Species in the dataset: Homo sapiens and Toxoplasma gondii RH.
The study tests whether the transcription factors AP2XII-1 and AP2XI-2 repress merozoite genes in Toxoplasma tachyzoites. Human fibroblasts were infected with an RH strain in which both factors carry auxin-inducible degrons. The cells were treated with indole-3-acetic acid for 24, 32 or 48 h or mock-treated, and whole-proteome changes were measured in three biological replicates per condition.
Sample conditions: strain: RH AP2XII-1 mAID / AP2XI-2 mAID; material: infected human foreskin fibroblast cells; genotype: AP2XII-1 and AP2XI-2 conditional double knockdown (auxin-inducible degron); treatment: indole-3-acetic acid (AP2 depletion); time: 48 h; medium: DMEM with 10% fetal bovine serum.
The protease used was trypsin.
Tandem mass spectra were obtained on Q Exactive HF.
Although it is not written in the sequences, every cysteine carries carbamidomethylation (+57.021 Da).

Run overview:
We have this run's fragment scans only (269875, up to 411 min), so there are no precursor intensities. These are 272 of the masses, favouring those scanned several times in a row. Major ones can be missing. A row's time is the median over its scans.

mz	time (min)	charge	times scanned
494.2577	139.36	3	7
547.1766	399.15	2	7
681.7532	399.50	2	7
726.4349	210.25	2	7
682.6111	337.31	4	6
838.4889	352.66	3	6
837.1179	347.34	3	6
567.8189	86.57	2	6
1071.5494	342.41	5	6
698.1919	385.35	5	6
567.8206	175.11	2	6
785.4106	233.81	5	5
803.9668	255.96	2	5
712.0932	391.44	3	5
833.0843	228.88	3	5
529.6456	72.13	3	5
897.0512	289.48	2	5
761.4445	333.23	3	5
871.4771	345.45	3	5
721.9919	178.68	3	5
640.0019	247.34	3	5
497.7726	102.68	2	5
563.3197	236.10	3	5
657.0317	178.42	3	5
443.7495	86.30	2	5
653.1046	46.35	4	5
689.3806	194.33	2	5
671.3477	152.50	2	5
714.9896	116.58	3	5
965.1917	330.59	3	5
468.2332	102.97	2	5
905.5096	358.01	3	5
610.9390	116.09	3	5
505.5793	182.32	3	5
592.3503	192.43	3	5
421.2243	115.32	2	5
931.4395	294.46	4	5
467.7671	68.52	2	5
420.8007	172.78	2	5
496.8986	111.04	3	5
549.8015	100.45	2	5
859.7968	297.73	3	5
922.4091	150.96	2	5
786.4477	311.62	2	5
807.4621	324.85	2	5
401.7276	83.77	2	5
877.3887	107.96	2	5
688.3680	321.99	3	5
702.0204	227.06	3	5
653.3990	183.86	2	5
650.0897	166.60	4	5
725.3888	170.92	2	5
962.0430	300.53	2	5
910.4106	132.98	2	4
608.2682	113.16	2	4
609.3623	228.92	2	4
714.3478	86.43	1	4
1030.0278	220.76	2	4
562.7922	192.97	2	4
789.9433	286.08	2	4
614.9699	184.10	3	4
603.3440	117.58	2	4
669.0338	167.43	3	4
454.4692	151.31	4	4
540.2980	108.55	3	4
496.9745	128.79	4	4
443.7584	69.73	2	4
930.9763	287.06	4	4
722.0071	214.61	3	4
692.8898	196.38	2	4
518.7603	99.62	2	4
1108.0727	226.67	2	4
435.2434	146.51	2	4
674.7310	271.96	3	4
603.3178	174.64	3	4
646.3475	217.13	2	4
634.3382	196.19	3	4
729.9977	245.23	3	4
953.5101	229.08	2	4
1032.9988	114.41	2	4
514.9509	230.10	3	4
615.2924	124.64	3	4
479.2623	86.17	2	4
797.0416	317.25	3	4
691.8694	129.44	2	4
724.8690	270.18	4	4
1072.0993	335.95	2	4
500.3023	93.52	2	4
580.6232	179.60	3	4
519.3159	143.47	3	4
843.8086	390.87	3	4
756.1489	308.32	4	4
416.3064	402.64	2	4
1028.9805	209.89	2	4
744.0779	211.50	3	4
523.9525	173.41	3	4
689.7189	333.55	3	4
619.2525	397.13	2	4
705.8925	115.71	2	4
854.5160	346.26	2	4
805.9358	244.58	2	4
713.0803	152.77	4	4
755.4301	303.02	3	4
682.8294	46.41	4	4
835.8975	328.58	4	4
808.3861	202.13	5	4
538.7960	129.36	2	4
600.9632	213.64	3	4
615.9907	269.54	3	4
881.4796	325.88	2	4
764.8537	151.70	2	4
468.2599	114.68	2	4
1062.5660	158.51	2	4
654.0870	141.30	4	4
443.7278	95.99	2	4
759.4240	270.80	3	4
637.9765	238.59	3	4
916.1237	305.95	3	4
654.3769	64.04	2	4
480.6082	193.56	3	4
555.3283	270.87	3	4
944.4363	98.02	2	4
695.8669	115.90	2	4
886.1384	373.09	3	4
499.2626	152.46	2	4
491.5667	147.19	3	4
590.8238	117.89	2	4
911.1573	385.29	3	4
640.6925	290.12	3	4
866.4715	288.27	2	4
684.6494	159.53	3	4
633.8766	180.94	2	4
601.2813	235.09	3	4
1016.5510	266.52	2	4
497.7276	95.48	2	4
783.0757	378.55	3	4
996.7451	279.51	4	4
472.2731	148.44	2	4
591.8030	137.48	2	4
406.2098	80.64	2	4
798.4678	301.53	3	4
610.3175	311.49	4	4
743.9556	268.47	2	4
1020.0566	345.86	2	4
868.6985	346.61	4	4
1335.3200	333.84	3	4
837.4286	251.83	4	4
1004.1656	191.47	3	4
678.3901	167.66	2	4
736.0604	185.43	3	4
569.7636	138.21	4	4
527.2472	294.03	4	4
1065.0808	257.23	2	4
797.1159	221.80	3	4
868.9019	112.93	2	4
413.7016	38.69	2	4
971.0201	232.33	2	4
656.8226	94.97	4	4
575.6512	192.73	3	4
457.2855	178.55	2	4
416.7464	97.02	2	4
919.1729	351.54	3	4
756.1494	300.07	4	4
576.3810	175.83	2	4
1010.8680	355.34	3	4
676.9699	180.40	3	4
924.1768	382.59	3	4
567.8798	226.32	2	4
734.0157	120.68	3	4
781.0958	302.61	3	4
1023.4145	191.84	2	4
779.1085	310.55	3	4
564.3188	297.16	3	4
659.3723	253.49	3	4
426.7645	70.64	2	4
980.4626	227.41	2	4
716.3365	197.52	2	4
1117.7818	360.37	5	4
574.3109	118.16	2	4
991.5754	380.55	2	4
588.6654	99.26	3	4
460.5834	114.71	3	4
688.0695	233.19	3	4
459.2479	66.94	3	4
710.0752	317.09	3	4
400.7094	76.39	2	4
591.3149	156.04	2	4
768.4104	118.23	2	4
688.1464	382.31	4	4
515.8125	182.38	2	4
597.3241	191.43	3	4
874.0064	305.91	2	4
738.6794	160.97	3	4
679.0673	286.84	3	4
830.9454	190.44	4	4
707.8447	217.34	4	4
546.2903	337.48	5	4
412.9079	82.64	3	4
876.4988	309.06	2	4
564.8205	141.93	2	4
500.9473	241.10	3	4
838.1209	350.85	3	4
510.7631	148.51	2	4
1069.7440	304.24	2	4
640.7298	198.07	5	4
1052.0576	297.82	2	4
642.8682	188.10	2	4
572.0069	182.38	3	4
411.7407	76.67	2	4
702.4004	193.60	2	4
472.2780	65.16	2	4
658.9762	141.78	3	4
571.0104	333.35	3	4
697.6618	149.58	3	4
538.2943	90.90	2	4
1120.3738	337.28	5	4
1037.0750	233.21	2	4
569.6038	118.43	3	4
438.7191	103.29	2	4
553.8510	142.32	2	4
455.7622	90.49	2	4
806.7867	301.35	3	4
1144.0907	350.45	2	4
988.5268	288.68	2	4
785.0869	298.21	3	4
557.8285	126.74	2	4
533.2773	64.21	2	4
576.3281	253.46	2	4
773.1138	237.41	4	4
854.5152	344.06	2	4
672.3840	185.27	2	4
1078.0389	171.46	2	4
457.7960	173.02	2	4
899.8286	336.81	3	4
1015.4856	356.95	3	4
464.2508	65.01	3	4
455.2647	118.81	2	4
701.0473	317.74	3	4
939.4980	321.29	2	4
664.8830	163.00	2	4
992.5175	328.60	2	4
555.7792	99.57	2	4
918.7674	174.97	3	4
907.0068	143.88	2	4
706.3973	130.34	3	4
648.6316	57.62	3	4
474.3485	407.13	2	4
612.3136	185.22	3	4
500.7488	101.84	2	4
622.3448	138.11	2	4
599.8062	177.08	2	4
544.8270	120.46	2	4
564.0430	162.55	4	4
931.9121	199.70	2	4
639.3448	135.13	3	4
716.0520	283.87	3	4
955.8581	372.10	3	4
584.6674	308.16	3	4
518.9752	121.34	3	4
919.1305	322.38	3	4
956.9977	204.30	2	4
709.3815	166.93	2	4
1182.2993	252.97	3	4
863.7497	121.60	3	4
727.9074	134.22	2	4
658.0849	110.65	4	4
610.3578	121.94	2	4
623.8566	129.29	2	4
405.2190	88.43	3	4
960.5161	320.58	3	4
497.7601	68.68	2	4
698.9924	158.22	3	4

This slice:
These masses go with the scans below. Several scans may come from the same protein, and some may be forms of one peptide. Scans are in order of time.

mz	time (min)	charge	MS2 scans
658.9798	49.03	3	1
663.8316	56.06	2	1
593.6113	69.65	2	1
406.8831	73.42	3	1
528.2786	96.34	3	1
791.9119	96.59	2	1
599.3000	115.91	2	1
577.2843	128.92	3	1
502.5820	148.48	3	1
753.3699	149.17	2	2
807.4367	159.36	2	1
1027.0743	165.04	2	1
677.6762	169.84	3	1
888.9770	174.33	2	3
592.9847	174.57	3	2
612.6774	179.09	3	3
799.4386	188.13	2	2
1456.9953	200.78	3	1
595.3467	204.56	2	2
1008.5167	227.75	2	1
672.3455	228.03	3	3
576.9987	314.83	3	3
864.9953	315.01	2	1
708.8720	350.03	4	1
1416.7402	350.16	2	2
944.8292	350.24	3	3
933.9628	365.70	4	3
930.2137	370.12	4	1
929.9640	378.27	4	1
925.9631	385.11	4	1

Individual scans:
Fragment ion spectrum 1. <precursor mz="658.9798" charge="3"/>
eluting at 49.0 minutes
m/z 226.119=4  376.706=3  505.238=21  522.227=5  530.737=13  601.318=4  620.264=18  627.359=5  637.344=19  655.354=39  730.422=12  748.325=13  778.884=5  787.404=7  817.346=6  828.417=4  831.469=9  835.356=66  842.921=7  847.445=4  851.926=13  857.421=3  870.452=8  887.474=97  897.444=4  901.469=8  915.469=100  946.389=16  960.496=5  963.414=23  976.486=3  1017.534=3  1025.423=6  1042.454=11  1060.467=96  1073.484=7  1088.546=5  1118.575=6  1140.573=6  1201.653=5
Labelled peaks: 505.24 y5, 620.26 y6, 748.33 y7, 835.36 y8, 963.41 y9, 1060.47 y10, 530.74 y10^2, 655.35 b7, 376.71 b8^2, 915.47 b9, 1140.57 b11, 817.35 y8-H2O, 946.39 y9-NH3, 1042.45 y10-H2O, 522.23 y10-NH3^2, 637.34 b7-H2O, 627.36 a7, 887.47 a9, 226.12 internal PQ
Proposed peptide: RPGLSGSPYPQSQN(deam)GSGER
Certainty: high, 90%
Also possible: -
Source protein: RNA helicase (BN1205_097040, B6K8Y9, Toxoplasma gondii)

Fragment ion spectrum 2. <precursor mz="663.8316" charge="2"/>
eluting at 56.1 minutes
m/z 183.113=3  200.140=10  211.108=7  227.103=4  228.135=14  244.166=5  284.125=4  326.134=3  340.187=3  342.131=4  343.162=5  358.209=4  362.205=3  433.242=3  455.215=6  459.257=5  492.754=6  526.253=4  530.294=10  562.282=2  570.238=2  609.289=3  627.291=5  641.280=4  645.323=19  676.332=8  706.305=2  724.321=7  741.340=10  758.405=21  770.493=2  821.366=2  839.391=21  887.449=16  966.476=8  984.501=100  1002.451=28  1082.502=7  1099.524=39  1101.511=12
Labelled peaks: 244.17 y2, 358.21 y3, 459.26 y4, 530.29 y5, 645.32 y6, 758.41 y7, 887.45 y8, 984.50 y9, 492.75 y9^2, 1099.52 y10, 228.14 b2, 343.16 b3, 1082.50 y10-NH3, 211.11 b2-NH3, 326.13 b3-NH3, 200.14 a2, 227.10 internal PE, 340.19 internal PEI, 342.13 internal DPE, 455.22 internal LDPE, 526.25 internal PEIDA
Proposed peptide: NLDPEIDATNPK
Certainty: very high, 99%
Also possible: -
Source protein: SAG-related sequence protein SRS22E (TGRH88_032060, A0A7J6K9F6, Toxoplasma gondii)
Probably co-isolated: INVYYNEATGGK (2+, m/z 664.83): 362.21 y4, 433.24 y5, 562.28 y6, 676.33 y7, 839.39 y8, 1002.45 y9

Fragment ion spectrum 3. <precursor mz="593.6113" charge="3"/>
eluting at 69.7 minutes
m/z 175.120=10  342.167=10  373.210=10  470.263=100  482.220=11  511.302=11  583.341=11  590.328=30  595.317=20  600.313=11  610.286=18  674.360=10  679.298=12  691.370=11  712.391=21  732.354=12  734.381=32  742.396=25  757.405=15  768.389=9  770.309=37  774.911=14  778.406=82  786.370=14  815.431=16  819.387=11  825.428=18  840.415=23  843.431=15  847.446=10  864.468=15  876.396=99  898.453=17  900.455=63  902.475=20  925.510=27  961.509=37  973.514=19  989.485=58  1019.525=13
Labelled peaks: 175.12 y1, 590.33 y6, 691.37 y7, 778.41 y8, 482.22 b4, 610.29 b5, 770.31 b6
Proposed peptide: HMNVQCMVSTGGTSLR via the M+1 peak
Certainty: high, 90%
Also possible: -
Source protein: RNA helicase (BN1205_097040, B6K8Y9, Toxoplasma gondii)

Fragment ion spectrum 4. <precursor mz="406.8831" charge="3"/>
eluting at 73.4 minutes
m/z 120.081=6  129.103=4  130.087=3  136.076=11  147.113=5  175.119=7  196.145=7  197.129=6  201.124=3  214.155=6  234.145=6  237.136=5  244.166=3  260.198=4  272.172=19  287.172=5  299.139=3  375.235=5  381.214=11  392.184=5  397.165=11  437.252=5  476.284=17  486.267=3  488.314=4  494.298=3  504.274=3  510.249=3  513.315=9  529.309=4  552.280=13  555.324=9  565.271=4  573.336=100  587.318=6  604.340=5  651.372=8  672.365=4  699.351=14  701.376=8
Labelled peaks: 147.11 y1, 234.15 y2, 381.21 y3, 494.30 y4, 237.14 b2, 397.17 b3, 510.25 b4, 129.10 y1-H2O, 130.09 y1-NH3, 476.28 y4-H2O, 120.08 imm(F)
Proposed peptide: VHCLNTLFSK
Certainty: very high, 99%
Also possible: -
Source protein: RNA helicase (BN1205_097040, B6K8Y9, Toxoplasma gondii)

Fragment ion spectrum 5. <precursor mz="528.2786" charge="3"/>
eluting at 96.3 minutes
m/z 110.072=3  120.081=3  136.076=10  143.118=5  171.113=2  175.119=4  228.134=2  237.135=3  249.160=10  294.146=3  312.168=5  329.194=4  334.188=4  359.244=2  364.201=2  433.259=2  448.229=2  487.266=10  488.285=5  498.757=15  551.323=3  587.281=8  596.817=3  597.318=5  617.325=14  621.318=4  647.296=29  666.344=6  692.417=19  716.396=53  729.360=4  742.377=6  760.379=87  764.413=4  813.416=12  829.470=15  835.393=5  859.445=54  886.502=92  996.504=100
Labelled peaks: 175.12 y1, 329.19 y3, 487.27 y5, 647.30 y6, 760.38 y7, 859.45 y8, 996.50 y9, 498.76 y9^2, 596.82 y11^2, 312.17 y3-NH3, 249.16 a2, 237.14 internal VH, 334.19 internal PVH, 433.26 internal PVHV, 448.23 internal NPVH, 110.07 imm(H), 136.08 imm(Y)
Proposed peptide: LYNPVHVLCGTPGR
Certainty: very high, 99%
Also possible: -
Source protein: RNA helicase (BN1205_097040, B6K8Y9, Toxoplasma gondii)

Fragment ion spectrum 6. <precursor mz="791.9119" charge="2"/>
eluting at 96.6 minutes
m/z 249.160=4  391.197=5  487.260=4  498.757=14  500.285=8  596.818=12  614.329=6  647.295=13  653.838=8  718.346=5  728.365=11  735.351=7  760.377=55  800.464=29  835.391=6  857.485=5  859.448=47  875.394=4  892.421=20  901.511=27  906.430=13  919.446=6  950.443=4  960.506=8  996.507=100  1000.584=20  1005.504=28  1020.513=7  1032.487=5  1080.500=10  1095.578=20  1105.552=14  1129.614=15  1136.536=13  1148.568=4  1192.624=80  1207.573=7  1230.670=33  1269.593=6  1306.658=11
Same neutral mass as scan 5, at another charge and at about the same time. Shared peaks include that scan's y5, y6, y7, y8, y9, y9^2 and y11^2.
Labelled peaks: 487.26 y5, 647.30 y6, 760.38 y7, 859.45 y8, 996.51 y9, 498.76 y9^2, 1095.58 y10, 1192.62 y11, 596.82 y11^2, 1306.66 y12, 653.84 y12^2, 391.20 b3, 249.16 a2
Proposed peptide: LYNPVHVLCGTPGR
Certainty: very high, 99%
Also possible: -
Source protein: RNA helicase (BN1205_097040, B6K8Y9, Toxoplasma gondii)

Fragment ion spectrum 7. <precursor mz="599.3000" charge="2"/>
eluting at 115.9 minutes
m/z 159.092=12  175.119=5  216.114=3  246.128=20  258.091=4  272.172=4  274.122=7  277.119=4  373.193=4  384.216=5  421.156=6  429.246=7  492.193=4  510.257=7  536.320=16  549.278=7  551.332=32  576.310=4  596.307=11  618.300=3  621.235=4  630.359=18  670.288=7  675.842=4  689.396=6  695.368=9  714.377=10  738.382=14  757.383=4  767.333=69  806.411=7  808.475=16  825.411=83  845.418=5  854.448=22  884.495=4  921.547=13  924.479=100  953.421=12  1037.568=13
Labelled peaks: 175.12 y1, 536.32 y4, 738.38 y6, 825.41 y7, 924.48 y8, 1037.57 y9, 274.12 b2, 373.19 b3, 246.13 a2
Proposed peptide: CLVSSDLFTR
Certainty: very high, 99%
Also possible: -
Source protein: RNA helicase (BN1205_097040, B6K8Y9, Toxoplasma gondii)

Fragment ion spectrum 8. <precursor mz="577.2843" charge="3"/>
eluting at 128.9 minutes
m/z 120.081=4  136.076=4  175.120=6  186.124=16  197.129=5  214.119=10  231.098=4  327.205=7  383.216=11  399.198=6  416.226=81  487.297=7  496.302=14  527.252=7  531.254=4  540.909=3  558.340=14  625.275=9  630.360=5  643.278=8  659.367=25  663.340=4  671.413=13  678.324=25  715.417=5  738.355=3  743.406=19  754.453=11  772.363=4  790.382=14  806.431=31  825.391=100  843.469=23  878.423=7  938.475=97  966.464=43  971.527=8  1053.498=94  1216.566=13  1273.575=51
Labelled peaks: 175.12 y1, 383.22 y3, 496.30 y4, 659.37 y5, 806.43 y6, 966.46 y7, 1053.50 y8, 527.25 y8^2, 1216.57 y9, 1273.58 y10, 197.13 b2-H2O, 120.08 imm(F), 136.08 imm(Y)
Proposed peptide: ITELGYSCFYIHAR
Certainty: very high, 99%
Also possible: -
Source protein: RNA helicase (BN1205_097040, B6K8Y9, Toxoplasma gondii)
Probably co-isolated: NVIFFDPSGR (2+, m/z 576.30): 214.12 b2, 327.21 b3, 416.23 y4, 531.25 y5, 678.32 y6, 825.39 y7, 938.48 y8

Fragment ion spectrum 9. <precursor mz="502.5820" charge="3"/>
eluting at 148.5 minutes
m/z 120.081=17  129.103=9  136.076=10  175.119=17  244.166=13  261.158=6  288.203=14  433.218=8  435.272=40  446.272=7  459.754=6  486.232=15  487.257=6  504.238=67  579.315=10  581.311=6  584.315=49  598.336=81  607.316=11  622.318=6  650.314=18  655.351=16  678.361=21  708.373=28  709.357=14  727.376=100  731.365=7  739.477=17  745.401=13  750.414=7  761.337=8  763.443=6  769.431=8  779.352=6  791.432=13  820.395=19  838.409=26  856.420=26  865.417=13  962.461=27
Labelled peaks: 175.12 y1, 288.20 y2, 435.27 y3, 598.34 y4, 727.38 y5, 856.42 y6, 650.31 b6, 779.35 b7, 581.31 y4-NH3, 838.41 y6-H2O, 622.32 a6, 261.16 internal FL, 120.08 imm(F), 136.08 imm(Y)
Proposed peptide: TKGTDFEEYFLR
Certainty: very high, 99%
Also possible: -
Source protein: RNA helicase (BN1205_097040, B6K8Y9, Toxoplasma gondii)

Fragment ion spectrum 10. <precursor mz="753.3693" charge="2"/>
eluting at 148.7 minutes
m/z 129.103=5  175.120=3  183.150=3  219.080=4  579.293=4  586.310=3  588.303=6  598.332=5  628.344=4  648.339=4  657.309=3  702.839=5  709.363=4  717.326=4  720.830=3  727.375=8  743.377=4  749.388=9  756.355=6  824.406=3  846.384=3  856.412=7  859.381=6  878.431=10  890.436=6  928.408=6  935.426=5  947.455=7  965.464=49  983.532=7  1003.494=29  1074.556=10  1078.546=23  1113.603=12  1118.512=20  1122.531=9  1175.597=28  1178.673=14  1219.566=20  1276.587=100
Same neutral mass as scan 9, at another charge and at about the same time. The peaks in common include that scan's y1, y4, y5 and y6.
Labelled peaks: 175.12 y1, 598.33 y4, 727.38 y5, 856.41 y6, 1003.49 y7, 1118.51 y8, 1219.57 y9, 1276.59 y10, 702.84 y11^2, 709.36 y5-H2O, 657.31 b11-H2O^2
Proposed peptide: TKGTDFEEYFLR
Certainty: very high, 99%
Also possible: -
Source protein: RNA helicase (BN1205_097040, B6K8Y9, Toxoplasma gondii)

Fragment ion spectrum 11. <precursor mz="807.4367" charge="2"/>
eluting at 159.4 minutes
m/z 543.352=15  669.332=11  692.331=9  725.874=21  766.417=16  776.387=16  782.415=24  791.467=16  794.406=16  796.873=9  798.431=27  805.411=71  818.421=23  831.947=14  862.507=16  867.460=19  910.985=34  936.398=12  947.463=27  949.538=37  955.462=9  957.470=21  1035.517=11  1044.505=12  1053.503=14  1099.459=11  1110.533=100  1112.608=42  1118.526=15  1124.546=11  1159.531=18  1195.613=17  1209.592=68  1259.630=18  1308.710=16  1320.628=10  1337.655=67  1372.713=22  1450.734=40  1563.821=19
Labelled peaks: 543.35 y5, 791.47 y7, 862.51 y8, 949.54 y9, 1112.61 y10, 1259.63 y11, 1372.71 y12, 1053.50 b9-H2O, 1450.73 b13-NH3, 798.43 precursor-H2O^2
Proposed peptide: QILM(ox)YSATFPVTVK
Certainty: very high, 99%
Also possible: -
Source protein: RNA helicase (BN1205_097040, B6K8Y9, Toxoplasma gondii)
Probably co-isolated: KTQTFSTYSDNQSAVLIQVYEGERPMTK (4+, m/z 806.15): 794.41 b7, 818.42 y7, 947.46 y8, 957.47 b8, 1044.51 b9, 1110.53 y9, 1159.53 b10, 1209.59 y10, 1337.66 y11, 1563.82 y13

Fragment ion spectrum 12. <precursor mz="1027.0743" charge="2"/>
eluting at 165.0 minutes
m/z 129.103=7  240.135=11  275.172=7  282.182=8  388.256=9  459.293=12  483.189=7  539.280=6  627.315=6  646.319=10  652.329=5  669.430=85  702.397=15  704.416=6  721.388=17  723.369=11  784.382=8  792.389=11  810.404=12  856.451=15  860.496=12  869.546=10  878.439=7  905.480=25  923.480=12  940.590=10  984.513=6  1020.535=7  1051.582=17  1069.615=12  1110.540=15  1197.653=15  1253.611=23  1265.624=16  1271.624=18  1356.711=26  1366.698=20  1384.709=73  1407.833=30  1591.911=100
Labelled peaks: 275.17 y3, 388.26 y4, 459.29 y5, 669.43 y7, 869.55 y9, 940.59 y10, 1069.62 y11, 1407.83 y14, 704.42 y14^2, 1591.91 y16, 860.50 y17^2, 646.32 b6, 856.45 b8, 984.51 b9, 1271.62 b12, 1384.71 b13, 129.10 y1-H2O, 1253.61 b12-H2O, 627.32 b12-H2O^2, 1366.70 b13-H2O, 1356.71 a13, 282.18 internal PIA, 539.28 internal PIQEA, 652.33 internal PSPIQE
Proposed peptide: GFEKPSPIQEASIPIALAGK
Certainty: very high, 99%
Also possible: -
Source protein: RNA helicase (BN1205_097040, B6K8Y9, Toxoplasma gondii)

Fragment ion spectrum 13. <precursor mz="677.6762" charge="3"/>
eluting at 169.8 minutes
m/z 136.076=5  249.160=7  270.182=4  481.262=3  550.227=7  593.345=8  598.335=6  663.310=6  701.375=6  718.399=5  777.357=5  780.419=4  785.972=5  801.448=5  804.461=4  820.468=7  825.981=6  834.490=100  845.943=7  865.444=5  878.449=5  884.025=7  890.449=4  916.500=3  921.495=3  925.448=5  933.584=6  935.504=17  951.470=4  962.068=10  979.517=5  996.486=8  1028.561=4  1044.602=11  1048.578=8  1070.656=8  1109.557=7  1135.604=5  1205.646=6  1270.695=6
Labelled peaks: 718.40 y6, 865.44 y7, 1205.65 y10, 701.38 y6-NH3, 1028.56 y9-CH4SO, 1270.70 y11-CH4SO, 249.16 a2, 136.08 imm(Y)
Proposed peptide: YLPDAHEINLM(ox)DELTLK
Certainty: low, 60%
Also possible: another sequence or form [low, 40%]
Source protein: RNA helicase (BN1205_097040, B6K8Y9, Toxoplasma gondii), if the peptide is right

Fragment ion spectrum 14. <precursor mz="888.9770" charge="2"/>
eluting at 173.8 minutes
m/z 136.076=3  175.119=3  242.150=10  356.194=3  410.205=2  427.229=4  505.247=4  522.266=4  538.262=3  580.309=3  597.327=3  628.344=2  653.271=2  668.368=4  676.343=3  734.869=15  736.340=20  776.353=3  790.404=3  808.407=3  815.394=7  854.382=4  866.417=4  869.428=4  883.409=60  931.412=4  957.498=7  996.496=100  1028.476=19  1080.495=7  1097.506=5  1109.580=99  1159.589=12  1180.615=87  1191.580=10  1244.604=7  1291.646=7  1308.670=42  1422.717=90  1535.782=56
Labelled peaks: 175.12 y1, 736.34 y6, 883.41 y7, 996.50 y8, 1109.58 y9, 1180.62 y10, 1308.67 y11, 1422.72 y12, 1535.78 y13, 242.15 b2, 597.33 b5, 668.37 b6, 1291.65 y11-NH3, 580.31 b5-NH3, 356.19 internal QIN, 427.23 internal INQA
Proposed peptide: LQINQAIIFCNSVTR
Certainty: very high, 99%
Also possible: -
Source protein: RNA helicase (BN1205_097040, B6K8Y9, Toxoplasma gondii)

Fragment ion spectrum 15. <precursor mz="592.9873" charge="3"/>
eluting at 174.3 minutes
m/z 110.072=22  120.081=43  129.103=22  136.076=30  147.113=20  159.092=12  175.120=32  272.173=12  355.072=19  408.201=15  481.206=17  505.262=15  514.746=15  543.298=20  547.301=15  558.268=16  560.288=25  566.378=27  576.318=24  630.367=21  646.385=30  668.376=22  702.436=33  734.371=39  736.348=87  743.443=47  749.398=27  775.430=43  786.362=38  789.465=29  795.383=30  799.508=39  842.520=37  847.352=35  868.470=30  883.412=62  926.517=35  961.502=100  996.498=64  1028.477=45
Same neutral mass as scan 14, at another charge and at about the same time. The peaks in common include that scan's b6, y1, y6, y7 and y8.
Labelled peaks: 175.12 y1, 576.32 y5, 736.35 y6, 883.41 y7, 996.50 y8, 668.38 b6, 120.08 imm(F)
Proposed peptide: LQINQAIIFCNSVTR
Certainty: high, 90%
Also possible: -
Source protein: RNA helicase (BN1205_097040, B6K8Y9, Toxoplasma gondii)

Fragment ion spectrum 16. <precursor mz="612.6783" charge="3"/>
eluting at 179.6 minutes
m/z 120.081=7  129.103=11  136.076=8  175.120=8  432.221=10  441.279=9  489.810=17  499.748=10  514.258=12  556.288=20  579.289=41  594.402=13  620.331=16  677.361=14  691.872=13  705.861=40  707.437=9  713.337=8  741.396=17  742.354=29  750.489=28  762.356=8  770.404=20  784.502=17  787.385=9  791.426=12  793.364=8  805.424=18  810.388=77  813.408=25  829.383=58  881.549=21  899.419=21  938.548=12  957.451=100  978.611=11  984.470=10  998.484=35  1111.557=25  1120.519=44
Labelled peaks: 175.12 y1, 741.40 b7, 1111.56 b10, 441.28 y4-NH3
Proposed peptide: TLWPTAAWSPPPAAVLR via the M+2 peak
Certainty: very low, 35%
Also possible: M(ox)NQSIPVAPTPPRRVR via the M+1 peak [very low, 5%]; another sequence or form [low, 60%]
Another sequence also explains some of the peaks.
Source protein: Scavenger receptor class B member 1 (SCARB1, Q8WTV0, Homo sapiens), if the peptide is right

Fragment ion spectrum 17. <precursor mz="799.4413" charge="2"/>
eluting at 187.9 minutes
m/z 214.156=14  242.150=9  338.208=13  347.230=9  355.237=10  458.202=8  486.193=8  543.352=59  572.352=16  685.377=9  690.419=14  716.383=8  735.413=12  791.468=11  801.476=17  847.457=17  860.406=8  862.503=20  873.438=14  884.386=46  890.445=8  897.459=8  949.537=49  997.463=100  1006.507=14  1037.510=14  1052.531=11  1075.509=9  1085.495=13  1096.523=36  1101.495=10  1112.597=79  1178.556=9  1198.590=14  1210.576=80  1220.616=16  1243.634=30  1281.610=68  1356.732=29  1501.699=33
Relative to scan 11, the neutral mass is about 15.99 Da lighter. The peaks in common include scan 11's y5, y7, y8, y9 and y10. Moved by the same mass: scan 11's y11 to 1243.63, y12 to 1356.73.
Labelled peaks: 347.23 y3, 543.35 y5, 690.42 y6, 791.47 y7, 862.50 y8, 949.54 y9, 1112.60 y10, 1243.63 y11, 1356.73 y12, 735.41 y13^2, 242.15 b2, 355.24 b3, 338.21 b3-NH3, 890.45 b8-H2O, 1037.51 b9-H2O, 214.16 a2
Proposed peptide: QILMYSATFPVTVK
Certainty: very high, 99%
Also possible: -
Source protein: RNA helicase (BN1205_097040, B6K8Y9, Toxoplasma gondii)

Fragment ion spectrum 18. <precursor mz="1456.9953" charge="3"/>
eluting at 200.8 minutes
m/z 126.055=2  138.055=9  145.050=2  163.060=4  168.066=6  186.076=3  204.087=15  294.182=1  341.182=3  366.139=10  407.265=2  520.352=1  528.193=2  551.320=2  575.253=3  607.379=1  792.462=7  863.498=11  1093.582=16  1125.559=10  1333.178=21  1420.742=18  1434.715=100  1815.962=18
Labelled peaks: 294.18 y2, 407.27 y3, 520.35 y4, 607.38 y5, 792.46 y7, 863.50 y8, 1093.58 y10, 575.25 b5, 1125.56 b10, 138.06 oxonium HexNAc fragment, 168.07 oxonium HexNAc-2H2O, 186.08 oxonium HexNAc-H2O, 204.09 oxonium HexNAc, 366.14 oxonium HexHexNAc, 528.19 oxonium Hex2HexNAc, 1333.18 Y0^2, 1434.72 Y1^2, 341.18 internal PDK, 551.32 internal PDKPI
Proposed peptide: IETCAPDKPISFNVTEAGQSILFK with an N-glycan of about 1703 Da, composition not settled, taking the precursor as the M+1 isotope peak
Certainty: high, 90%
Also possible: -
Source protein: SAG-related sequence protein SRS22E (TGRH88_032060, A0A7J6K9F6, Toxoplasma gondii)

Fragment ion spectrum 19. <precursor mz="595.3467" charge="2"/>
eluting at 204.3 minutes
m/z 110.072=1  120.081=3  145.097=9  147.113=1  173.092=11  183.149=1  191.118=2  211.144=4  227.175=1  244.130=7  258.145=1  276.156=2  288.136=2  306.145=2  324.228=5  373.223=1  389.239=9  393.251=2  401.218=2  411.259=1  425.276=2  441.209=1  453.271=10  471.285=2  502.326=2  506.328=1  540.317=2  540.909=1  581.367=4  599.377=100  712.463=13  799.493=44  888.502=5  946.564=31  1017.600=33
Labelled peaks: 147.11 y1, 276.16 y2, 389.24 y3, 502.33 y4, 599.38 y5, 712.46 y6, 799.49 y7, 946.56 y8, 1017.60 y9, 173.09 b2, 244.13 b3, 258.15 y2-H2O, 581.37 y5-H2O, 145.10 a2, 183.15 internal IP-CO, 211.14 internal IP, 227.18 internal LL, 288.14 internal AFS-H2O, 306.15 internal AFS, 324.23 internal IPL, 411.26 internal SIPL, 453.27 internal PLLE, 120.08 imm(F)
Proposed peptide: TAAFSIPLLEK
Certainty: very high, 99%
Also possible: -
Source protein: RNA helicase (BN1205_097040, B6K8Y9, Toxoplasma gondii)

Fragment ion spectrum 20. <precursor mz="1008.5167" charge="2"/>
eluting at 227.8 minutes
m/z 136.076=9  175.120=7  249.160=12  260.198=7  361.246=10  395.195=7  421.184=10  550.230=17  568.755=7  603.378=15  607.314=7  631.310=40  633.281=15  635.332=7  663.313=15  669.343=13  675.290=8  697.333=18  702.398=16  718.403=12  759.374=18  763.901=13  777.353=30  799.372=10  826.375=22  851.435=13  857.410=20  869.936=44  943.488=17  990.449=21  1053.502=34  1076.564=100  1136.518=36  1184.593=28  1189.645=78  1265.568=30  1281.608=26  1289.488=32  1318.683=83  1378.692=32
Labelled peaks: 260.20 y2, 361.25 y3, 603.38 y5, 718.40 y6, 1076.56 y9, 1189.65 y10, 1318.68 y11, 763.90 y13^2, 869.94 y15^2, 697.33 b6, 826.38 b7, 1053.50 b9, 249.16 a2, 421.18 internal PDAH, 550.23 internal PDAHE, 663.31 internal PDAHEI, 136.08 imm(Y)
Proposed peptide: YLPDAHEINLMDELTLK via the M+1 peak
Certainty: very high, 99%
Also possible: -
Source protein: RNA helicase (BN1205_097040, B6K8Y9, Toxoplasma gondii)

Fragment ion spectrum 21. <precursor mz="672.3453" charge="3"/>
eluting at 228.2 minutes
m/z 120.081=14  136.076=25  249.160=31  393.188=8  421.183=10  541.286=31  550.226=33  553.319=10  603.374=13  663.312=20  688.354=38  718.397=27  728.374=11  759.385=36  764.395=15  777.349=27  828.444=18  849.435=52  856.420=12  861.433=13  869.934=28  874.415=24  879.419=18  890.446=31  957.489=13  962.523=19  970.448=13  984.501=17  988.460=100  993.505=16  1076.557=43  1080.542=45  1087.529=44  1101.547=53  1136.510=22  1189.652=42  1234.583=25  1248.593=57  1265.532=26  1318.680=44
Labelled peaks: 603.37 y5, 718.40 y6, 849.44 y7, 962.52 y8, 1076.56 y9, 1189.65 y10, 1318.68 y11, 728.37 y12^2, 869.93 y15^2, 861.43 y15-NH3^2, 249.16 a2, 421.18 internal PDAH, 550.23 internal PDAHE, 663.31 internal PDAHEI, 136.08 imm(Y)
Proposed peptide: YLPDAHEINLMDELTLK
Certainty: very high, 99%
Also possible: -
Source protein: RNA helicase (BN1205_097040, B6K8Y9, Toxoplasma gondii)

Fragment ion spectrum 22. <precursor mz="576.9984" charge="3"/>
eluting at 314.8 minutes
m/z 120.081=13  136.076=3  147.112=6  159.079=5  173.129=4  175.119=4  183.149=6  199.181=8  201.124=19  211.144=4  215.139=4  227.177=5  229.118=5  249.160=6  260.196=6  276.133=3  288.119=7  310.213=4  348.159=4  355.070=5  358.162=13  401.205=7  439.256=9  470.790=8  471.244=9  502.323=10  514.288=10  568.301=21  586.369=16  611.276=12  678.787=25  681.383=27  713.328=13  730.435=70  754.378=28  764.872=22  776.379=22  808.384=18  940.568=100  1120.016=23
Labelled peaks: 147.11 y1, 260.20 y2, 502.32 y4, 730.44 y6, 940.57 y8, 470.79 y8^2, 227.18 b2, 514.29 b5, 199.18 a2, 173.13 internal LS-CO, 183.15 internal PI-CO, 201.12 internal LS, 211.14 internal PI, 229.12 internal VE, 276.13 internal FQ, 288.12 internal SAE, 310.21 internal PIV, 358.16 internal VEE, 401.21 internal LSAE, 439.26 internal PIVE, 471.24 internal IVEE, 568.30 internal PIVEE, 681.38 internal PIVEEL, 120.08 imm(F)
Proposed peptide: LLSAEFQPIVEELIK
Certainty: very high, 99%
Also possible: -
Source protein: RNA helicase (BN1205_097040, B6K8Y9, Toxoplasma gondii)

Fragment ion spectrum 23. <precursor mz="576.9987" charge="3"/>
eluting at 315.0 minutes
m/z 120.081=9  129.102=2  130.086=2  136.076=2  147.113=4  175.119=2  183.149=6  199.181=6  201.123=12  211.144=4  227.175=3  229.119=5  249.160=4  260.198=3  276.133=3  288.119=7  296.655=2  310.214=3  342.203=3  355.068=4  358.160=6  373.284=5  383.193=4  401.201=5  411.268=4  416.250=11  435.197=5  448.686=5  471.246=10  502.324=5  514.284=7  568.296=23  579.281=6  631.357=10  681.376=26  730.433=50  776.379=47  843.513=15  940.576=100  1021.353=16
The same precursor as scan 22 and at about the same time. The peaks in common include scan 22's b2, b5, y1, y2, y4, y6 and y8.
Labelled peaks: 147.11 y1, 260.20 y2, 373.28 y3, 502.32 y4, 631.36 y5, 730.43 y6, 843.51 y7, 940.58 y8, 227.18 b2, 514.28 b5, 129.10 y1-H2O, 130.09 y1-NH3, 199.18 a2, 183.15 internal PI-CO, 201.12 internal LS, 211.14 internal PI, 229.12 internal VE, 276.13 internal FQ, 288.12 internal SAE, 310.21 internal PIV, 342.20 internal IVE, 358.16 internal VEE, 401.20 internal LSAE, 471.25 internal IVEE, 568.30 internal PIVEE, 120.08 imm(F)
Proposed peptide: LLSAEFQPIVEELIK
Certainty: very high, 99%
Also possible: -
Source protein: RNA helicase (BN1205_097040, B6K8Y9, Toxoplasma gondii)

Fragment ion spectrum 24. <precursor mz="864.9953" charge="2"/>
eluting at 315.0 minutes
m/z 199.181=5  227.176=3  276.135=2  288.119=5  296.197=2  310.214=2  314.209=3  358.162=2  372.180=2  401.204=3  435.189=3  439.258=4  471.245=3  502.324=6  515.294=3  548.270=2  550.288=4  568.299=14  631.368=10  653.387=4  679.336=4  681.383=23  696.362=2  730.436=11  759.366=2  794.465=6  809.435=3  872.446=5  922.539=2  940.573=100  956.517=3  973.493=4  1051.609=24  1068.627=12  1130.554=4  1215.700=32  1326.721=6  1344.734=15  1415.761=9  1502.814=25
The same neutral mass as scan 23, at another charge and at about the same time. Shared peaks include scan 23's b2, y4, y5, y6 and y8.
Labelled peaks: 502.32 y4, 631.37 y5, 730.44 y6, 940.57 y8, 1068.63 y9, 1215.70 y10, 1344.73 y11, 1502.81 y13, 227.18 b2, 314.21 b3, 1051.61 y9-NH3, 1326.72 y11-H2O, 296.20 b3-H2O, 199.18 a2, 276.14 internal FQ, 288.12 internal SAE, 310.21 internal PIV, 358.16 internal VEE, 372.18 internal EEL, 401.20 internal LSAE, 435.19 internal SAEF, 439.26 internal PIVE, 471.25 internal IVEE, 568.30 internal PIVEE, 681.38 internal PIVEEL
Proposed peptide: LLSAEFQPIVEELIK
Certainty: very high, 99%
Also possible: -
Source protein: RNA helicase (BN1205_097040, B6K8Y9, Toxoplasma gondii)

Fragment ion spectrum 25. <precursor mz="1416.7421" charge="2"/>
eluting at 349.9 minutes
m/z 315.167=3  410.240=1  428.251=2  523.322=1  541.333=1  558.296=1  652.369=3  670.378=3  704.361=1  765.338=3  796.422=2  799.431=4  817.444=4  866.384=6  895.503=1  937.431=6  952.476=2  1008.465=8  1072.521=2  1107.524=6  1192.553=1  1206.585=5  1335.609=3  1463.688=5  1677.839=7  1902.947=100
Labelled peaks: 765.34 y7, 866.38 y8, 937.43 y9, 1008.47 y10, 1107.52 y11, 1206.59 y12, 1463.69 y14, 1677.84 y16, 1902.95 y19, 315.17 b3, 428.25 b4, 541.33 b5, 670.38 b6, 817.44 b7, 410.24 b4-H2O, 523.32 b5-H2O, 652.37 b6-H2O, 799.43 b7-H2O
Proposed peptide: SVQILEFLPGATLQEVVAATGSESTER
Certainty: very high, 99%
Also possible: -
Source protein: SAG-related sequence protein SRS22E (TGRH88_032060, A0A7J6K9F6, Toxoplasma gondii)

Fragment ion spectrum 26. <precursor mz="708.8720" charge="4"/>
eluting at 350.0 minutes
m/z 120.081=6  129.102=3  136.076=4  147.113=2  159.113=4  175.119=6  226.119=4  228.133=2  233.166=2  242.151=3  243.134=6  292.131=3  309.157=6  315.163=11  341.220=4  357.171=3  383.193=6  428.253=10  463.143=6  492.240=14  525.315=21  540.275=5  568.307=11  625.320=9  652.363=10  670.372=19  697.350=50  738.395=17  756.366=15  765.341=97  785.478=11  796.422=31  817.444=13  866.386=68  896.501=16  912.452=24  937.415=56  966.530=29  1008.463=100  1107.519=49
Same neutral mass as scan 25, at another charge and at about the same time. Recurring here: that scan's b4, b6, b7, y7, y8, y9, y10 and y11.
Labelled peaks: 175.12 y1, 492.24 y4, 765.34 y7, 866.39 y8, 937.42 y9, 1008.46 y10, 1107.52 y11, 315.16 b3, 428.25 b4, 670.37 b6, 817.44 b7, 652.36 b6-H2O, 159.11 a2, 226.12 internal PGA, 228.13 internal VQ, 242.15 internal QI, 243.13 internal LE, 341.22 internal VQI, 568.31 internal PGATLQ, 120.08 imm(F)
Proposed peptide: SVQILEFLPGATLQEVVAATGSESTER
Certainty: high, 90%
Also possible: -
Source protein: SAG-related sequence protein SRS22E (TGRH88_032060, A0A7J6K9F6, Toxoplasma gondii)

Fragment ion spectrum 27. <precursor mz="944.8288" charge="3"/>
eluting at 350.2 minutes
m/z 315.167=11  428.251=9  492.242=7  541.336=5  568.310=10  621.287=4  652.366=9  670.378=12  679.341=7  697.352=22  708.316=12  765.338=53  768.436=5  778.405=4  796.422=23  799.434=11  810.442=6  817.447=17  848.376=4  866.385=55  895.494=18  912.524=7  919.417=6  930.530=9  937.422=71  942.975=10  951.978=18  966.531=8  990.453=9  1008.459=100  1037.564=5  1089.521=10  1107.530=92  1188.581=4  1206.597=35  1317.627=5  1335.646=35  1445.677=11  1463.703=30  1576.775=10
Same neutral mass as scan 25, at another charge and at about the same time. The peaks in common include that scan's b7, y7, y8, y9, y10, y11, y12 and y14.
Labelled peaks: 492.24 y4, 621.29 y5, 708.32 y6, 765.34 y7, 866.39 y8, 937.42 y9, 1008.46 y10, 1107.53 y11, 1206.60 y12, 1335.65 y13, 1463.70 y14, 1576.78 y15, 951.98 y19^2, 315.17 b3, 428.25 b4, 541.34 b5, 670.38 b6, 817.45 b7, 930.53 b8, 848.38 y8-H2O, 919.42 y9-H2O, 990.45 y10-H2O, 1089.52 y11-H2O, 1188.58 y12-H2O, 1317.63 y13-H2O, 1445.68 y14-H2O, 942.98 y19-H2O^2, 652.37 b6-H2O, 799.43 b7-H2O, 912.52 b8-H2O, 568.31 internal PGATLQ
Proposed peptide: SVQILEFLPGATLQEVVAATGSESTER
Certainty: very high, 99%
Also possible: -
Source protein: SAG-related sequence protein SRS22E (TGRH88_032060, A0A7J6K9F6, Toxoplasma gondii)

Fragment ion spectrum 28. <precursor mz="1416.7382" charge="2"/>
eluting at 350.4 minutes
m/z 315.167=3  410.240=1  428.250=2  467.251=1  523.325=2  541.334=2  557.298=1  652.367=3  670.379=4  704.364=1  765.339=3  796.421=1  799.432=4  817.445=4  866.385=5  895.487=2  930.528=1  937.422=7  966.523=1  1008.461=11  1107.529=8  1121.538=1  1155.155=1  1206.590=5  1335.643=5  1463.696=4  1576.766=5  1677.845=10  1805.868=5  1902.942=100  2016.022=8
Same neutral mass as scan 27, at another charge and at about the same time. Shared peaks include scan 27's y7, y8, y9, y10, y11, y12, y13 and y14.
Labelled peaks: 765.34 y7, 866.39 y8, 937.42 y9, 1008.46 y10, 1107.53 y11, 1206.59 y12, 1335.64 y13, 1463.70 y14, 1902.94 y19, 2016.02 y20, 315.17 b3, 428.25 b4, 541.33 b5, 670.38 b6, 817.45 b7, 930.53 b8, 410.24 b4-H2O, 523.33 b5-H2O, 652.37 b6-H2O, 799.43 b7-H2O
Proposed peptide: SVQILEFLPGATLQEVVAATGSESTER
Certainty: very high, 99%
Also possible: -
Source protein: SAG-related sequence protein SRS22E (TGRH88_032060, A0A7J6K9F6, Toxoplasma gondii)

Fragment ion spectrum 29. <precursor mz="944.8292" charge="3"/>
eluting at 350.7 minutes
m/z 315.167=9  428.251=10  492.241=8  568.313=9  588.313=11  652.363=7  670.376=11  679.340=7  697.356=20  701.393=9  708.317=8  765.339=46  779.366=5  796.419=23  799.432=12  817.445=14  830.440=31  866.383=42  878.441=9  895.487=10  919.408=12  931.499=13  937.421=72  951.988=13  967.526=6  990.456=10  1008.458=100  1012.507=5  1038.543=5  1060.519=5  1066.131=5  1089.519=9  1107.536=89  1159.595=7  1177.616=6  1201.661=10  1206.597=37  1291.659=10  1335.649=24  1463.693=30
The same precursor as scan 27. Recurring here: that scan's y7, y8, y9, y10, y11, y12, y13 and y14.
Labelled peaks: 492.24 y4, 708.32 y6, 765.34 y7, 866.38 y8, 937.42 y9, 1008.46 y10, 1107.54 y11, 1206.60 y12, 1335.65 y13, 1463.69 y14, 315.17 b3, 428.25 b4, 670.38 b6, 817.45 b7, 919.41 y9-H2O, 990.46 y10-H2O, 1089.52 y11-H2O, 652.36 b6-H2O, 799.43 b7-H2O, 568.31 internal PGATLQ
Proposed peptide: SVQILEFLPGATLQEVVAATGSESTER
Certainty: very high, 99%
Also possible: -
Source protein: SAG-related sequence protein SRS22E (TGRH88_032060, A0A7J6K9F6, Toxoplasma gondii)

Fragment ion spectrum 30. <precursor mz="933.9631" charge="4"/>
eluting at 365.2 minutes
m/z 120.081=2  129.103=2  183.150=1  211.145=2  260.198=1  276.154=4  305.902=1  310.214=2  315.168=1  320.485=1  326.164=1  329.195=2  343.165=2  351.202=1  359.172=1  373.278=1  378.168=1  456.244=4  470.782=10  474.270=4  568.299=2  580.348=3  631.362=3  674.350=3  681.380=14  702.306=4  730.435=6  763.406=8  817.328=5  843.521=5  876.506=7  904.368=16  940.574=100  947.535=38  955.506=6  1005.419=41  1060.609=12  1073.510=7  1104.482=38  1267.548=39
Relative to scan 24, this peptide measures about 2003.85 Da heavier. The peaks in common include scan 24's y5, y6 and y8.
Labelled peaks: 260.20 y2, 373.28 y3, 631.36 y5, 730.44 y6, 843.52 y7, 940.57 y8, 470.78 y8^2, 343.17 b4, 456.24 b5, 129.10 a2, 315.17 a4, 310.21 internal PIV, 568.30 internal PIVEE, 681.38 internal PIVEEL, 120.08 imm(F)
Proposed peptide: GVADLSNCHM(ox)VVM(ox)DEADKLLSAEFQPIVEELIK
Certainty: high, 90%
Also possible: -
Source protein: RNA helicase (BN1205_097040, B6K8Y9, Toxoplasma gondii)

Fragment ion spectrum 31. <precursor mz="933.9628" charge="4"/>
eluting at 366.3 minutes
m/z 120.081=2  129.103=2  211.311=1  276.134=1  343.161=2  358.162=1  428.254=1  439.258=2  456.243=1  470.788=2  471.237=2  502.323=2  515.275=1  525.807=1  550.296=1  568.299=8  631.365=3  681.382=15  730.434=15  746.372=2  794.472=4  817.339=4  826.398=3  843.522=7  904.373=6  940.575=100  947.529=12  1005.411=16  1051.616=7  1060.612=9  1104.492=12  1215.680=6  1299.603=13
The same precursor as scan 30. Recurring here: scan 30's b4, b5, y5, y6, y7, y8 and y8^2.
Labelled peaks: 502.32 y4, 631.37 y5, 730.43 y6, 843.52 y7, 940.58 y8, 470.79 y8^2, 1215.68 y10, 343.16 b4, 456.24 b5, 817.34 b8, 1299.60 b12, 1051.62 y9-NH3, 525.81 y9-H2O^2, 129.10 a2, 276.13 internal FQ, 358.16 internal VEE, 439.26 internal PIVE, 568.30 internal PIVEE, 681.38 internal PIVEEL, 120.08 imm(F)
Proposed peptide: GVADLSNCHM(ox)VVM(ox)DEADKLLSAEFQPIVEELIK
Certainty: high, 90%
Also possible: -
Source protein: RNA helicase (BN1205_097040, B6K8Y9, Toxoplasma gondii)

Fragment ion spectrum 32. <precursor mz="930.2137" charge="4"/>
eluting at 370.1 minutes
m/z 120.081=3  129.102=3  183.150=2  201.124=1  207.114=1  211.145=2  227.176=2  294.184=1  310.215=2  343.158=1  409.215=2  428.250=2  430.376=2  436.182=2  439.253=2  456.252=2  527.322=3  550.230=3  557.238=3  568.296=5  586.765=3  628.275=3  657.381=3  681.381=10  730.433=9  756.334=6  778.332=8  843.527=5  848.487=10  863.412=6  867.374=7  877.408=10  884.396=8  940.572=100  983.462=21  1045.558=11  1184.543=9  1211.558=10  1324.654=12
Labelled peaks: 730.43 y6, 843.53 y7, 940.57 y8, 343.16 b4, 456.25 b5, 129.10 a2, 428.25 a5, 183.15 internal PI-CO, 201.12 internal LS, 211.15 internal PI, 227.18 internal LL, 310.22 internal PIV, 439.25 internal PIVE, 568.30 internal PIVEE, 681.38 internal PIVEEL, 120.08 imm(F)
Proposed peptide: GVADLSNCHMVVM(ox)DEADKLLSAEFQPIVEELIK via the M+1 peak
Certainty: very low, 30%
Also possible: GVADLSNCHM(ox)VVMDEADKLLSAEFQPIVEELIK via the M+1 peak [very low, 25%]; another sequence or form [low, 45%]
The fragments leave the site open.
Source protein: RNA helicase (BN1205_097040, B6K8Y9, Toxoplasma gondii), if the peptide is right

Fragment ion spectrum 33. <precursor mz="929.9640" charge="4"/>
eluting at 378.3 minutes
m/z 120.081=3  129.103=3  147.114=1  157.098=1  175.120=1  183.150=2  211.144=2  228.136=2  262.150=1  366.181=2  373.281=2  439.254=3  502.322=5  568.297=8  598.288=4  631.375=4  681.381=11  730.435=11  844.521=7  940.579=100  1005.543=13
Labelled peaks: 147.11 y1, 373.28 y3, 502.32 y4, 631.38 y5, 730.44 y6, 940.58 y8, 157.10 b2, 228.14 b3, 129.10 a2, 183.15 internal PI-CO, 211.14 internal PI, 568.30 internal PIVEE, 681.38 internal PIVEEL, 120.08 imm(F)
Proposed peptide: GVADLSNCHMVVM(ox)DEADKLLSAEFQPIVEELIK
Certainty: low, 45%
Also possible: GVADLSNCHM(ox)VVMDEADKLLSAEFQPIVEELIK [low, 45%]
The fragments leave the site open.
Source protein: RNA helicase (BN1205_097040, B6K8Y9, Toxoplasma gondii)

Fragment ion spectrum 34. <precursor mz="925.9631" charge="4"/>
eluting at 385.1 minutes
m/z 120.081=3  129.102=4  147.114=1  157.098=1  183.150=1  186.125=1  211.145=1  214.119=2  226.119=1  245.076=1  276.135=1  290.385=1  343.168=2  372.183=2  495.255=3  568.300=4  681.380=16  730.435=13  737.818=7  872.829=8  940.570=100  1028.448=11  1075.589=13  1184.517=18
Against scan 31, this peptide measures about 32.00 Da lighter. Shared peaks include that scan's b4, y6 and y8.
Labelled peaks: 147.11 y1, 730.44 y6, 940.57 y8, 157.10 b2, 343.17 b4, 1184.52 b11, 129.10 a2, 183.15 internal PI-CO, 211.15 internal PI, 226.12 internal QP, 245.08 internal DE, 276.14 internal FQ, 568.30 internal PIVEE, 681.38 internal PIVEEL, 120.08 imm(F)
Proposed peptide: GVADLSNCHMVVMDEADKLLSAEFQPIVEELIK
Certainty: low, 60%
Also possible: another sequence or form [low, 40%]
Source protein: RNA helicase (BN1205_097040, B6K8Y9, Toxoplasma gondii), if the peptide is right

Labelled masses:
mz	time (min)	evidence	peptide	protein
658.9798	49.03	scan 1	RPGLSGSPYPQSQN(deam)GSGER	RNA helicase (B6K8Y9)
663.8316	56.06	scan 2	NLDPEIDATNPK	SAG-related sequence protein SRS22E (A0A7J6K9F6)
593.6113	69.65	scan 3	HMNVQCMVSTGGTSLR via the M+1 peak	RNA helicase (B6K8Y9)
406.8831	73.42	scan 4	VHCLNTLFSK	RNA helicase (B6K8Y9)
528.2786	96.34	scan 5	LYNPVHVLCGTPGR	RNA helicase (B6K8Y9)
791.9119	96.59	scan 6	LYNPVHVLCGTPGR	RNA helicase (B6K8Y9)
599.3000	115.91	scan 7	CLVSSDLFTR	RNA helicase (B6K8Y9)
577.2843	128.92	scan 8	ITELGYSCFYIHAR	RNA helicase (B6K8Y9)
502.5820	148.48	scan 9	TKGTDFEEYFLR	RNA helicase (B6K8Y9)
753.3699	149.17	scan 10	TKGTDFEEYFLR	RNA helicase (B6K8Y9)
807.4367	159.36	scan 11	QILM(ox)YSATFPVTVK	RNA helicase (B6K8Y9)
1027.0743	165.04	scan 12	GFEKPSPIQEASIPIALAGK	RNA helicase (B6K8Y9)
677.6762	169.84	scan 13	YLPDAHEINLM(ox)DELTLK (uncertain)	RNA helicase (B6K8Y9), if the peptide is right
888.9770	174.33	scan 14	LQINQAIIFCNSVTR	RNA helicase (B6K8Y9)
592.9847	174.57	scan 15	LQINQAIIFCNSVTR	RNA helicase (B6K8Y9)
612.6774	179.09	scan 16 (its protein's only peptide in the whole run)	TLWPTAAWSPPPAAVLR via the M+2 peak (only a guess)	SCARB1, if the peptide is right (rests on one peptide)
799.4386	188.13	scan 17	QILMYSATFPVTVK	RNA helicase (B6K8Y9)
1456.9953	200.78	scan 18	IETCAPDKPISFNVTEAGQSILFK plus an N-glycan near 1703 Da; its composition is open, taking the precursor as the M+1 isotope peak	SAG-related sequence protein SRS22E (A0A7J6K9F6)
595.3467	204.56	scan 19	TAAFSIPLLEK	RNA helicase (B6K8Y9)
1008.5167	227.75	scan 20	YLPDAHEINLMDELTLK via the M+1 peak	RNA helicase (B6K8Y9)
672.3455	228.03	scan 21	YLPDAHEINLMDELTLK	RNA helicase (B6K8Y9)
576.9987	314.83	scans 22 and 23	LLSAEFQPIVEELIK	RNA helicase (B6K8Y9)
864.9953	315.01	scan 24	LLSAEFQPIVEELIK	RNA helicase (B6K8Y9)
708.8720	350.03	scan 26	SVQILEFLPGATLQEVVAATGSESTER	SAG-related sequence protein SRS22E (A0A7J6K9F6)
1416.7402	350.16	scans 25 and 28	SVQILEFLPGATLQEVVAATGSESTER	SAG-related sequence protein SRS22E (A0A7J6K9F6)
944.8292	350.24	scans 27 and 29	SVQILEFLPGATLQEVVAATGSESTER	SAG-related sequence protein SRS22E (A0A7J6K9F6)
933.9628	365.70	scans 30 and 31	GVADLSNCHM(ox)VVM(ox)DEADKLLSAEFQPIVEELIK	RNA helicase (B6K8Y9)
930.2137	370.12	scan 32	GVADLSNCHMVVM(ox)DEADKLLSAEFQPIVEELIK via the M+1 peak (only a guess)	RNA helicase (B6K8Y9), if the peptide is right
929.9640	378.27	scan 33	GVADLSNCHMVVM(ox)DEADKLLSAEFQPIVEELIK (site uncertain)	RNA helicase (B6K8Y9)
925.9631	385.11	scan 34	GVADLSNCHMVVMDEADKLLSAEFQPIVEELIK (uncertain)	RNA helicase (B6K8Y9), if the peptide is right

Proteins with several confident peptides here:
- Scans 1, 3, 4, 5, 6, 7, 8, 9, 10, 11, 12, 14, 15, 17, 19, 20, 21, 22, 23, 24, 30, 31 and 33: 14 peptides of RNA helicase (BN1205_097040, B6K8Y9, Toxoplasma gondii). These scans cover residues 9-27, 99-110, 121-140, 153-163, 196-211, 217-230, 238-270, 277-290, 296-312, 327-351, 359-372 and 392-401 of its 475 residues. Scans 13, 32 and 34 may belong here too.
- Scans 2, 18, 25, 26, 27, 28 and 29: 3 peptides of SAG-related sequence protein SRS22E (TGRH88_032060, A0A7J6K9F6, Toxoplasma gondii). These scans cover residues 83-106, 113-124 and 131-157 of its 228 residues.